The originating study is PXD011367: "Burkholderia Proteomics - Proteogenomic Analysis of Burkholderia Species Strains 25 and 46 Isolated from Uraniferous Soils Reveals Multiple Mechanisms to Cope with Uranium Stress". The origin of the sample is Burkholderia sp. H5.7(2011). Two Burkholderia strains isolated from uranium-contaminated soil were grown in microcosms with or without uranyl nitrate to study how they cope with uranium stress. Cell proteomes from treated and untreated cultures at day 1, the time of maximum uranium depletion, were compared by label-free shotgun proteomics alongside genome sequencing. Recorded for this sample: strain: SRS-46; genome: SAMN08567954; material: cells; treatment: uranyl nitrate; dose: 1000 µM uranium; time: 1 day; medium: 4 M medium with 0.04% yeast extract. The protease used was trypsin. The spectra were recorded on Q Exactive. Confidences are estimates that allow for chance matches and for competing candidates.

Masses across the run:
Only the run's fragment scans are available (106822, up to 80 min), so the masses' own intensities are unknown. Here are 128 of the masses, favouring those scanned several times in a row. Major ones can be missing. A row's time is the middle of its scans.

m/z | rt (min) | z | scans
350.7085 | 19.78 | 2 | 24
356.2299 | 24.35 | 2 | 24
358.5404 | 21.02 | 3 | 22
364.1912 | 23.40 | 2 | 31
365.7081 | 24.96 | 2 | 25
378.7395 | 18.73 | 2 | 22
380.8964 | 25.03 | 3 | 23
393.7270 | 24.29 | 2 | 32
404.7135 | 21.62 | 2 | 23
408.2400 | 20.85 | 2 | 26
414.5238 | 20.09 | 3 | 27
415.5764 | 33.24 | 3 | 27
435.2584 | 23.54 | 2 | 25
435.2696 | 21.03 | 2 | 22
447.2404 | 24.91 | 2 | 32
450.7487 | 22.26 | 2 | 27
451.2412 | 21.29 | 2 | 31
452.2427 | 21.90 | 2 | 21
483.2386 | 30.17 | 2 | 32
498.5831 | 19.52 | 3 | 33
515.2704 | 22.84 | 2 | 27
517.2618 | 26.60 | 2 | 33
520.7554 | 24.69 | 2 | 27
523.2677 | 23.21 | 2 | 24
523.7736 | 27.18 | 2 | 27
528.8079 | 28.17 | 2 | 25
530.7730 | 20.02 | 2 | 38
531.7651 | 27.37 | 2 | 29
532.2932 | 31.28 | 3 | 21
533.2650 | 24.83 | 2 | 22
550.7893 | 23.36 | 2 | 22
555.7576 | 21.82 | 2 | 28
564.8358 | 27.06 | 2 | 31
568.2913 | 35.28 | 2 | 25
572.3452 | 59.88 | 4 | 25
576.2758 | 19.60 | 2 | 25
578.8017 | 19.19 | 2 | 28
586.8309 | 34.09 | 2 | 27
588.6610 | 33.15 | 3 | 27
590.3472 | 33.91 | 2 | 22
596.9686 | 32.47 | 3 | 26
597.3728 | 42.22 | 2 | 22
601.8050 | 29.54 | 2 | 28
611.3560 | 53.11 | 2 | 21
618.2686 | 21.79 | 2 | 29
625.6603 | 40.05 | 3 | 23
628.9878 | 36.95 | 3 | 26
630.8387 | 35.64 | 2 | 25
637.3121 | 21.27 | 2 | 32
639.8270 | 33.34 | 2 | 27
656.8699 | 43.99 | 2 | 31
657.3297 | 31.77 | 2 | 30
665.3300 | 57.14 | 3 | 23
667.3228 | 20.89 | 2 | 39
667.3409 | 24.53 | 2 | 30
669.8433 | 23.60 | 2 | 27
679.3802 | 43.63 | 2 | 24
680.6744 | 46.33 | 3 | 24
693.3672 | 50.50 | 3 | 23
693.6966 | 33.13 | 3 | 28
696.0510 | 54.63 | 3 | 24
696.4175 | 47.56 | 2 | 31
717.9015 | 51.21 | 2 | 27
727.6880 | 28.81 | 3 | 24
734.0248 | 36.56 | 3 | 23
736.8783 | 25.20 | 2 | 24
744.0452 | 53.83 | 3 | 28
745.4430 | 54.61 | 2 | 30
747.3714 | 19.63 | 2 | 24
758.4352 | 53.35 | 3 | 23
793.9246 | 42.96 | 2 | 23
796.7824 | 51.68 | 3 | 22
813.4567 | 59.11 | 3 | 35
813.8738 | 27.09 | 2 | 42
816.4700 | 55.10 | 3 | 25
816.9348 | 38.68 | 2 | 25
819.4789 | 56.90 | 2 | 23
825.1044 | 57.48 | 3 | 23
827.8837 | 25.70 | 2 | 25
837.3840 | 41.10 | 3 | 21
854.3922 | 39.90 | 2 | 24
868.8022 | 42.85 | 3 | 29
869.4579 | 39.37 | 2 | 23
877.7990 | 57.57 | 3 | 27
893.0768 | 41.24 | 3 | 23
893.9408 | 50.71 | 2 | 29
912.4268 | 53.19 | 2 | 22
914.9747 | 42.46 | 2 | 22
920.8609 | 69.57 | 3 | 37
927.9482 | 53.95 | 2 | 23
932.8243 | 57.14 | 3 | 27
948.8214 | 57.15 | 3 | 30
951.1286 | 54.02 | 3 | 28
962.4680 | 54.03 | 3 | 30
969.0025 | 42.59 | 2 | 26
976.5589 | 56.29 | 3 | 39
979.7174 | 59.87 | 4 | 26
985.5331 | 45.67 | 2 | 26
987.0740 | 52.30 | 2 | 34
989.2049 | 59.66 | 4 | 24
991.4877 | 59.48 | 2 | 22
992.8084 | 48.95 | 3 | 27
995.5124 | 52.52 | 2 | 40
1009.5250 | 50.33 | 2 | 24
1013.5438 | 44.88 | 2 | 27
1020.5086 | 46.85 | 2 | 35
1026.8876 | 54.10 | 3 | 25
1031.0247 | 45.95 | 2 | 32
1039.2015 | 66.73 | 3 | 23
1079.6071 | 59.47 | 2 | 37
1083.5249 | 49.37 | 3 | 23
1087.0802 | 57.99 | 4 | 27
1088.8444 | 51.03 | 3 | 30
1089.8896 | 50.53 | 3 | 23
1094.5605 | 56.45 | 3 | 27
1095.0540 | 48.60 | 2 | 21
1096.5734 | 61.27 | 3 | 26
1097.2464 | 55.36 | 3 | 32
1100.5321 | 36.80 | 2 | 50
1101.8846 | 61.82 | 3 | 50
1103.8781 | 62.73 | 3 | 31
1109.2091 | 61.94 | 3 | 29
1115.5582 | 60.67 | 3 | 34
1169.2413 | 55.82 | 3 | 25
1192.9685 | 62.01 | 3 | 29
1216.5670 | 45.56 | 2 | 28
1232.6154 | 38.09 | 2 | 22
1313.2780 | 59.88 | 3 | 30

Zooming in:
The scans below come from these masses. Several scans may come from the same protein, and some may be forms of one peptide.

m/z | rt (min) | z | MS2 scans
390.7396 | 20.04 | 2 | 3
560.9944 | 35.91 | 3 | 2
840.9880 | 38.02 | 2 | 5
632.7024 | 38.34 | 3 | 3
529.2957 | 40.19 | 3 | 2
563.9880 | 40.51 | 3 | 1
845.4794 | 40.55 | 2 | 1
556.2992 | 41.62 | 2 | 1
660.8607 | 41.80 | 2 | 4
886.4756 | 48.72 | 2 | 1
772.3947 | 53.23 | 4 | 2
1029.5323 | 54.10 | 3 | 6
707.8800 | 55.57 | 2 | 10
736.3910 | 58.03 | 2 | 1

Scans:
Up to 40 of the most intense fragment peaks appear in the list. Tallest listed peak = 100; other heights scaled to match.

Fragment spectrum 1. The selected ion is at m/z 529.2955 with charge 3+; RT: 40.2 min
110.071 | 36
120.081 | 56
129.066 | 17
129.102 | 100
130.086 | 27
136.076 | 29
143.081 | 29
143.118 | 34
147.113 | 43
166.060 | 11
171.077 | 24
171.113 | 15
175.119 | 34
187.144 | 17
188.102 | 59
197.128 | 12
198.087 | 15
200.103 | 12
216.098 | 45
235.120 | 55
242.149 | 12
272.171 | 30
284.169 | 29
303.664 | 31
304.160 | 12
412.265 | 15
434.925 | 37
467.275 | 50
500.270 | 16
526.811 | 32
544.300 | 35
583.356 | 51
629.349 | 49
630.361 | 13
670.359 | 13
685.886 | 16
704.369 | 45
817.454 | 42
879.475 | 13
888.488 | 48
Peaks accounted for: imm H 110.071 | y1-18 129.102 | y1-17 130.086 | imm Y 136.076 | LG-28 internal 143.118 | y1 147.113 | LG internal 171.113 | a2 188.102 | b2-18 198.087 | AQ internal 200.103 | b2 216.098 | GLA internal 242.149 | y2 284.169 | y3 412.265 | y8-17(2+) 500.270 | y9(2+) 544.300 | y11(2+) 629.349 | y12(2+) 685.886 | y5 704.369 | y6 817.454 | y7 888.488
Suggested sequence: NTLGLAQALYEKHK - confident
Source protein: DNA topoisomerase (WK57_16015, A0AA40UZQ4, Burkholderia ubonensis)

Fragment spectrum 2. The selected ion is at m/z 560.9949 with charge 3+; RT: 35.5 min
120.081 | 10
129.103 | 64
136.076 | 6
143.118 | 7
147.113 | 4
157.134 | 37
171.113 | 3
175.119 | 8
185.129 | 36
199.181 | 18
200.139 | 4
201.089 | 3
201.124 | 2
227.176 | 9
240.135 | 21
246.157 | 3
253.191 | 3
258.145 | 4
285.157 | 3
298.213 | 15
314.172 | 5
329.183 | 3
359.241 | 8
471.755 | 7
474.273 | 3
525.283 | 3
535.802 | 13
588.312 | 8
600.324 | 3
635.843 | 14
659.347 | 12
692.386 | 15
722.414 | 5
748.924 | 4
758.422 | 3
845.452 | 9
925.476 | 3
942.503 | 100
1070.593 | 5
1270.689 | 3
Peaks accounted for: VA-28 internal 143.118 | a2 157.134 | VA internal 171.113 | y1 175.119 | b2 185.129 | LI-28 internal 199.181 | AE internal 201.089 | LI internal 227.176 | EK-18 internal 240.135 | y2 246.157 | EK internal 258.145 | VAN internal 285.157 | b3 298.213 | IAE internal 314.172 | AEK internal 329.183 | y3 359.241 | y9(2+) 471.755 | y4 474.273 | y10(2+) 535.802 | y5 588.312 | y11(2+) 600.324 | y12(2+) 635.843 | y6 659.347 | y13(2+) 692.386 | y14(2+) 748.924 | y7 758.422 | y8 845.452 | y9-17 925.476 | y9 942.503 | y10 1070.593 | y12 1270.689
Suggested sequence: ALIIAEKPSVANDIAR - confident
Source protein: DNA topoisomerase (WK57_16015, A0AA40UZQ4, Burkholderia ubonensis)

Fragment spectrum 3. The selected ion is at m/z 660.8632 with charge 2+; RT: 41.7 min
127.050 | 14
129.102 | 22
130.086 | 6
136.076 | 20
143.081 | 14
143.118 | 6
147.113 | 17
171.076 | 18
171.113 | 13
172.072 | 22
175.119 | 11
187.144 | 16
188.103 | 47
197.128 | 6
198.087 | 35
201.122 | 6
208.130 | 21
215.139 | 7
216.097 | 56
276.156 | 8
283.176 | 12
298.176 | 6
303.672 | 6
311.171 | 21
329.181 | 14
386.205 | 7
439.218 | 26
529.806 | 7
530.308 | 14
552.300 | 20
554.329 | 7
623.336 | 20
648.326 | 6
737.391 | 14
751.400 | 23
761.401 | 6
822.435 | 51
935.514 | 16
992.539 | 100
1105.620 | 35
Against scan 1, this peptide measures about 265.15 Da lighter. Recurring here: that scan's b2 and y1. Moved by the same mass: that scan's y5 to 439.218 (y3 here), y6 to 552.300 (y4 here), y7 to 623.336 (y5 here).
Peaks accounted for: y1-18 129.102 | y1-17 130.086 | imm Y 136.076 | LG-28 internal 143.118 | y1 147.113 | LG internal 171.113 | TL-28 internal 187.144 | a2 188.103 | TL-18 internal 197.128 | b2-18 198.087 | TL internal 215.139 | b2 216.097 | y2 276.156 | b3-18 311.171 | b3 329.181 | b4 386.205 | y3 439.218 | y4 552.300 | y5 623.336 | y6 751.400 | y7 822.435 | y8 935.514 | y9 992.539 | y10 1105.620
Suggested sequence: NTLGLAQALYEK - confident
Source protein: DNA topoisomerase (WK57_16015, A0AA40UZQ4, Burkholderia ubonensis)

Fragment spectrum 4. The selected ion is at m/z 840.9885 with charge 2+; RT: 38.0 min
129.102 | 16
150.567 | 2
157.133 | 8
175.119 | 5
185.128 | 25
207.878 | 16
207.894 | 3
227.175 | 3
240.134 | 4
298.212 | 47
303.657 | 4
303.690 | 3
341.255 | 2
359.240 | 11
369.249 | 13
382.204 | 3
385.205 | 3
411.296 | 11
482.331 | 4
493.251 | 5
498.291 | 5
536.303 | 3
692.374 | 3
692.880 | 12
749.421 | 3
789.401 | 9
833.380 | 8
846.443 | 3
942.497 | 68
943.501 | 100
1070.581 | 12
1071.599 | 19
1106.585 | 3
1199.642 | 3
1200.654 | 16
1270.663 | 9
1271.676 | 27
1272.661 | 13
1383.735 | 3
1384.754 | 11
Same neutral mass as scan 2, at another charge, but 2 min later. Shared peaks include scan 2's b2, b3, y1, y3, y9, y10, y12 and y13(2+).
Peaks accounted for: a2 157.133 | y1 175.119 | b2 185.128 | LI internal 227.175 | b3 298.212 | y3 359.240 | b4 411.296 | b5 482.331 | y13(2+) 692.374 | y9 942.497 | y10 1070.581 | y11 1199.642 | y12 1270.663 | y13 1383.735
Suggested sequence: ALIIAEKPSVANDIAR - confident
Source protein: DNA topoisomerase (WK57_16015, A0AA40UZQ4, Burkholderia ubonensis)

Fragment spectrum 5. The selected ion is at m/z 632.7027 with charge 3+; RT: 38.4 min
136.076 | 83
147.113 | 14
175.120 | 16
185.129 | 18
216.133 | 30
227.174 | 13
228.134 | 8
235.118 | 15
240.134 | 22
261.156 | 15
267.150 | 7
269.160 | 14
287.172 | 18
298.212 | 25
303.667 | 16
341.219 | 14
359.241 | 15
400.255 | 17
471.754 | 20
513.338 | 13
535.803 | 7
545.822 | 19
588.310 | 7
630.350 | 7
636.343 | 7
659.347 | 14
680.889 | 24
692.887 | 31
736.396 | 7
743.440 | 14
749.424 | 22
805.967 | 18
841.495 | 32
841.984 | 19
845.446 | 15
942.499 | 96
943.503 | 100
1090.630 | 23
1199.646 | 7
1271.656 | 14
Compared with scan 2, the neutral mass is about 215.12 Da heavier. The peaks in common include scan 2's y1, y3, y5, y6, y8, y9, y9(2+) and y10(2+). Shifted by that mass: that scan's b2 to 400.255 (b4 here), b3 to 513.338 (b5 here).
Peaks accounted for: y1 175.120 | b2 216.133 | b3-18 269.160 | b3 287.172 | ALI internal 298.212 | y3 359.241 | b4 400.255 | y9(2+) 471.754 | b5 513.338 | y10(2+) 535.803 | y5 588.310 | y6 659.347 | y8 845.446 | y9 942.499 | y9 iso1 943.503 | y11 1199.646
Suggested sequence: SKALIIAEKPSVANDIAR - confident
Source protein: DNA topoisomerase (WK57_16015, A0AA40UZQ4, Burkholderia ubonensis)

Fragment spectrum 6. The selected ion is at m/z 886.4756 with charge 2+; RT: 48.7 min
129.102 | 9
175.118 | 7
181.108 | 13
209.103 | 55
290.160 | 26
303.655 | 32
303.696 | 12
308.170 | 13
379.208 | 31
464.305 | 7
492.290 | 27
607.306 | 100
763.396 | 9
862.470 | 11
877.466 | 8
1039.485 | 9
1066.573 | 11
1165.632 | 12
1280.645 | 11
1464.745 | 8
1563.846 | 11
Peaks accounted for: y1-18 129.102 | a2 181.108 | b2 209.103 | b3-18 290.160 | b3 308.170 | b4 379.208 | b5 492.290 | y5 607.306 | y7 763.396 | b8 862.470 | parent-18(2+) 877.466 | b10 1066.573 | b11 1165.632 | y11 1280.645 | y14 1563.846
Suggested sequence: HAVAILQEFGVPYEAK - confident
Source protein: N5-carboxyaminoimidazole ribonucleotide mutase (purE, A0A8I1DP07, Burkholderia cepacia)

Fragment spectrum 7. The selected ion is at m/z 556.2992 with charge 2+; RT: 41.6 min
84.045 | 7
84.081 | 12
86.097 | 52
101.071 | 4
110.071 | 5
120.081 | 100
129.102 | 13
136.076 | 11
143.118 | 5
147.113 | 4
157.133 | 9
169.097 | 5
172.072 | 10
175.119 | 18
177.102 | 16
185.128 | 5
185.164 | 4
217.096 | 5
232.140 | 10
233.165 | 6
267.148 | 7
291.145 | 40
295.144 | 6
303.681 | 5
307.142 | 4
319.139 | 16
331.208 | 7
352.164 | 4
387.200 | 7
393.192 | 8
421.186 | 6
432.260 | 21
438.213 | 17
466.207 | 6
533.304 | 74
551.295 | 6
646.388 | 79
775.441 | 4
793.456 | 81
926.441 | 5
Peaks accounted for: imm L/I 86.097 | imm F 120.081 | b3 172.072 | y1 175.119 | y2 232.140 | FF-28 internal 267.148 | a4 291.145 | FF internal 295.144 | b4 319.139 | y3 331.208 | GFF internal 352.164 | y4 432.260 | a5 438.213 | b5 466.207 | y5 533.304 | y6 646.388 | y7-18 775.441 | y7 793.456
Suggested sequence: GGGFFLTTVGR - confident
Source protein: DNA topoisomerase (WK57_16015, A0AA40UZQ4, Burkholderia ubonensis)

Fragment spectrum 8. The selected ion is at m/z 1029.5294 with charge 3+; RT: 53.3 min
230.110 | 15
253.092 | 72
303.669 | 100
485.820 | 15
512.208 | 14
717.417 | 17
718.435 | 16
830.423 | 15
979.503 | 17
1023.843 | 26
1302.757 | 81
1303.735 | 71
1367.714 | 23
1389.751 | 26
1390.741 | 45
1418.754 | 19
Peaks accounted for: TQ internal 230.110 | b2 253.092 | b5 512.208 | y6 717.417 | y8 979.503 | parent-17(3+) 1023.843 | y11 1302.757 | y12 1389.751
Suggested sequence: DHTGTVSEESKPSTQLSPLLFDLTSLQR - tentative
Source protein: a variant or close relative of DNA topoisomerase (WK57_16015, A0AA40UZQ4, Burkholderia ubonensis), if the peptide is right

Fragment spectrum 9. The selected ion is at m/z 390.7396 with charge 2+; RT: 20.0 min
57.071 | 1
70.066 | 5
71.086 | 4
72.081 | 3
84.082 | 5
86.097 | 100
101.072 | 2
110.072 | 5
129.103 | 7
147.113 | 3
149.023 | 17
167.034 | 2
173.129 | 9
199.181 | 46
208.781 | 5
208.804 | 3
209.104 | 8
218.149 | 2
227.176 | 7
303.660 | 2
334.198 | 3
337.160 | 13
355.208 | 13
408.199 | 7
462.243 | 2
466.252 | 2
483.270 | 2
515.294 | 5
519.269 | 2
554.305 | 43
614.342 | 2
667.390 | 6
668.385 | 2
Peaks accounted for: imm K-17 84.082 | imm L/I 86.097 | imm Q 101.072 | imm H 110.072 | y1-18 129.103 | y1 147.113 | a2 199.181 | HA internal 209.104 | y2 218.149 | b2 227.176 | y6(2+) 334.198 | AQH internal 337.160 | y3 355.208 | AQHA internal 408.199 | y4 483.270 | y5 554.305 | y6 667.390
Suggested sequence: LIAQHAK - confident
Source protein: a variant or close relative of DNA topoisomerase (WK57_16015, A0AA40UZQ4, Burkholderia ubonensis)

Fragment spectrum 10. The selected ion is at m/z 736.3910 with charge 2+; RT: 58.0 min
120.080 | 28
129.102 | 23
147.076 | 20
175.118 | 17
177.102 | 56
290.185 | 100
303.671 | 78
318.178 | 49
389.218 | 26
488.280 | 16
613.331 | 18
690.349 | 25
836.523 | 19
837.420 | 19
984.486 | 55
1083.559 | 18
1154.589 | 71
Peaks accounted for: imm F 120.080 | y1 175.118 | a1 177.102 | a2 290.185 | b2 318.178 | b3 389.218 | b4 488.280 | y6 690.349 | y7 837.420 | y8 984.486 | y9 1083.559 | y10 1154.589
Suggested sequence: [+57.0215]-FLAVFFPAAEFR - leaning
Source protein: a variant or close relative of DNA topoisomerase (WK57_16015, A0AA40UZQ4, Burkholderia ubonensis), if the peptide is right

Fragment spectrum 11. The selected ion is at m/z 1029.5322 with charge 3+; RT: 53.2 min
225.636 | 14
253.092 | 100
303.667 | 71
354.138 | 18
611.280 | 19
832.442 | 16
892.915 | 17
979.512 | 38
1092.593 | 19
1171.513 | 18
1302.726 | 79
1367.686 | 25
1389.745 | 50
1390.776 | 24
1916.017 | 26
Peaks accounted for: b2 253.092 | b3 354.138 | b6 611.280 | y7 832.442 | b17(2+) 892.915 | y8 979.512 | y9 1092.593 | b11 1171.513 | y11 1302.726 | y12 1389.745 | y17 1916.017
Suggested sequence: DHTGTVSEESKPSTQLSPLLFDLTSLQR - fairly confident
Source protein: a variant or close relative of DNA topoisomerase (WK57_16015, A0AA40UZQ4, Burkholderia ubonensis)

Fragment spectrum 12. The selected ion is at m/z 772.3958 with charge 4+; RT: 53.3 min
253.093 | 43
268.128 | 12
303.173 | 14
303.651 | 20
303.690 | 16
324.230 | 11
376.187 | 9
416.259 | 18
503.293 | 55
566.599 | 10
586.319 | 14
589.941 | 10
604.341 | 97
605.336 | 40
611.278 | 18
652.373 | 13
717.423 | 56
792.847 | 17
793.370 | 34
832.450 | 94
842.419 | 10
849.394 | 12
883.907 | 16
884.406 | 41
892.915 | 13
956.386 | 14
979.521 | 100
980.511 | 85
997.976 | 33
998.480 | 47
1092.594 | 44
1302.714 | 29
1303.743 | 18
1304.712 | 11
The same neutral mass as scan 11, in a different charge state and at about the same time. The peaks in common include scan 11's b2, b6, b17(2+), y7, y8 and y9.
Peaks accounted for: b2 253.093 | y2 303.173 | LFD internal 376.187 | y3 416.259 | y4 503.293 | b16(3+) 566.599 | y5-18 586.319 | y5 604.341 | b6 611.278 | y6 717.423 | b15(2+) 792.847 | y7 832.450 | b16(2+) 849.394 | b17-18(2+) 883.907 | b17-17(2+) 884.406 | b17(2+) 892.915 | b9 956.386 | y8 979.521 | b19(2+) 997.976 | b19(2+) iso1 998.480 | y9 1092.594
Suggested sequence: DHTGTVSEESKPSTQLSPLLFDLTSLQR - confident
Source protein: a variant or close relative of DNA topoisomerase (WK57_16015, A0AA40UZQ4, Burkholderia ubonensis)

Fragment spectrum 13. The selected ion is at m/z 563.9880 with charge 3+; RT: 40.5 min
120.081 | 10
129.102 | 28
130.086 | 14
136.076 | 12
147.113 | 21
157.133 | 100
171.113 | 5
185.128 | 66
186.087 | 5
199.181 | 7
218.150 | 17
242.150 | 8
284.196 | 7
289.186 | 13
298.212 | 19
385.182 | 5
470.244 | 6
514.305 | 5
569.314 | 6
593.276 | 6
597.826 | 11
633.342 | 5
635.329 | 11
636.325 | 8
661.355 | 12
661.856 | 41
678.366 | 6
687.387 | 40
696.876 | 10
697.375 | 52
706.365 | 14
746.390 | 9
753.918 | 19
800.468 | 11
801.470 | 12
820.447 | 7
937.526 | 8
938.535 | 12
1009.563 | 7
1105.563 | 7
Peaks accounted for: y1-18 129.102 | y1-17 130.086 | y1 147.113 | a2 157.133 | b2 185.128 | GAG internal 186.087 | y2 218.150 | IAG internal 242.150 | y3 289.186 | b3 298.212 | PGMLA internal 470.244 | y15(2+) 661.355 | y7 687.387 | y16(2+) 696.876 | y8 800.468 | y9 937.526
Suggested sequence: AIIAGAGGAAHLPGMLAAK - confident
Source protein: N5-carboxyaminoimidazole ribonucleotide mutase (purE, A0A8I1DP07, Burkholderia cepacia)

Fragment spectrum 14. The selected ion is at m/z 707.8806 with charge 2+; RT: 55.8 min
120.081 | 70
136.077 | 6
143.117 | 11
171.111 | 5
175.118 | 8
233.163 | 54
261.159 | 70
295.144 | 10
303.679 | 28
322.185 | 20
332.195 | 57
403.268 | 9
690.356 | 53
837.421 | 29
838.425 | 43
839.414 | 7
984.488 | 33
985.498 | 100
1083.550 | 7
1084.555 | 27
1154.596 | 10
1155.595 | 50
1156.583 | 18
Peaks accounted for: imm F 120.081 | AV-28 internal 143.117 | AV internal 171.111 | y1 175.118 | a2 233.163 | b2 261.159 | FF internal 295.144 | y2 322.185 | b3 332.195 | y6 690.356 | y7 837.421 | y8 984.488 | y9 1083.550 | y10 1154.596
Suggested sequence: FLAVFFPAAEFR - confident
Source protein: a variant or close relative of DNA topoisomerase (WK57_16015, A0AA40UZQ4, Burkholderia ubonensis)

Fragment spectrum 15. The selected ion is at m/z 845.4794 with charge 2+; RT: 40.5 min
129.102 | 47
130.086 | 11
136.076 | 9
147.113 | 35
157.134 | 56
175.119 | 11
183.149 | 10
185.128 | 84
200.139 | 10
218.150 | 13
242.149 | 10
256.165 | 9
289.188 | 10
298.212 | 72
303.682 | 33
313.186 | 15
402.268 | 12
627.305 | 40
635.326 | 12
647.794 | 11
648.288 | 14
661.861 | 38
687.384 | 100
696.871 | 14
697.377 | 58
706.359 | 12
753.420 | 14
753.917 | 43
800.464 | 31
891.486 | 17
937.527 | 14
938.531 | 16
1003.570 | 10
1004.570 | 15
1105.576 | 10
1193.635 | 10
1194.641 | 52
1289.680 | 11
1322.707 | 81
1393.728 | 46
Same neutral mass as scan 13, in a different charge state and at about the same time. Shared peaks include scan 13's b3, y1, y2, y3, y7, y8, y9 and y16(2+).
Peaks accounted for: y1-18 129.102 | y1-17 130.086 | y1 147.113 | a2 157.134 | b2 185.128 | y2-18 200.139 | y2 218.150 | IAG internal 242.149 | LAA internal 256.165 | y3 289.188 | b3 298.212 | IAGA internal 313.186 | y4 402.268 | y7 687.384 | y16(2+) 696.871 | b10 753.420 | y8 800.464 | y9 937.527 | y9 iso1 938.531 | b12 1003.570 | y13 1193.635
Suggested sequence: AIIAGAGGAAHLPGMLAAK - confident
Source protein: N5-carboxyaminoimidazole ribonucleotide mutase (purE, A0A8I1DP07, Burkholderia cepacia)

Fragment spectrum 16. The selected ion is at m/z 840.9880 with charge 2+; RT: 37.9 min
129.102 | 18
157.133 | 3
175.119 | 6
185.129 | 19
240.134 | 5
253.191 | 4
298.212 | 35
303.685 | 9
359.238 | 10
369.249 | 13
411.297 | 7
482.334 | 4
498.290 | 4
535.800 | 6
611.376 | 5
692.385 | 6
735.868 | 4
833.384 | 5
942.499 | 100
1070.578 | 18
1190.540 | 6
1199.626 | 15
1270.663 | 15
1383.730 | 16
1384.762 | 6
The same precursor as scan 4 and at about the same time. Shared peaks include scan 4's b5, y1, y3, y9, y10, y11, y12 and y13(2+).
Peaks accounted for: a2 157.133 | y1 175.119 | b2 185.129 | b3 298.212 | y3 359.238 | b4 411.297 | b5 482.334 | y10(2+) 535.800 | b6 611.376 | y13(2+) 692.385 | y9 942.499 | y10 1070.578 | y11 1199.626 | y12 1270.663
Suggested sequence: ALIIAEKPSVANDIAR - confident
Source protein: DNA topoisomerase (WK57_16015, A0AA40UZQ4, Burkholderia ubonensis)

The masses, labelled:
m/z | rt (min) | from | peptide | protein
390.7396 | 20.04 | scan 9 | LIAQHAK | a variant or close relative of DNA topoisomerase (A0AA40UZQ4)
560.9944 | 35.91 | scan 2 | ALIIAEKPSVANDIAR | DNA topoisomerase (A0AA40UZQ4)
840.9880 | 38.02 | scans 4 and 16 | ALIIAEKPSVANDIAR | DNA topoisomerase (A0AA40UZQ4)
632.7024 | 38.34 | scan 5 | SKALIIAEKPSVANDIAR | DNA topoisomerase (A0AA40UZQ4)
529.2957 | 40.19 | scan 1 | NTLGLAQALYEKHK | DNA topoisomerase (A0AA40UZQ4)
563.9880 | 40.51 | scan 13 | AIIAGAGGAAHLPGMLAAK | purE
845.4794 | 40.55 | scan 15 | AIIAGAGGAAHLPGMLAAK | purE
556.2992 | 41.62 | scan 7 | GGGFFLTTVGR | DNA topoisomerase (A0AA40UZQ4)
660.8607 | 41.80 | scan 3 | NTLGLAQALYEK | DNA topoisomerase (A0AA40UZQ4)
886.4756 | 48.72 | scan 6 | HAVAILQEFGVPYEAK | purE
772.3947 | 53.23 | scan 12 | DHTGTVSEESKPSTQLSPLLFDLTSLQR | a variant or close relative of DNA topoisomerase (A0AA40UZQ4)
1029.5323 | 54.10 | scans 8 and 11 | DHTGTVSEESKPSTQLSPLLFDLTSLQR | a variant or close relative of DNA topoisomerase (A0AA40UZQ4)
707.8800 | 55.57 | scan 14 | FLAVFFPAAEFR | a variant or close relative of DNA topoisomerase (A0AA40UZQ4)
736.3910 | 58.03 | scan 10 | [+57.0215]-FLAVFFPAAEFR (uncertain) | a variant or close relative of DNA topoisomerase (A0AA40UZQ4), if the peptide is right

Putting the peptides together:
- Scans 1, 2, 3, 4, 5, 7, 9, 11, 12, 14 and 16: 8 peptides of DNA topoisomerase (WK57_16015, A0AA40UZQ4, Burkholderia ubonensis) or of its close relatives. Scans 8 and 10 may belong here too.
- Scans 6, 13 and 15: 2 peptides of N5-carboxyaminoimidazole ribonucleotide mutase (purE, A0A8I1DP07, Burkholderia cepacia). These scans cover residues 30-45 and 70-88 of its 173 residues.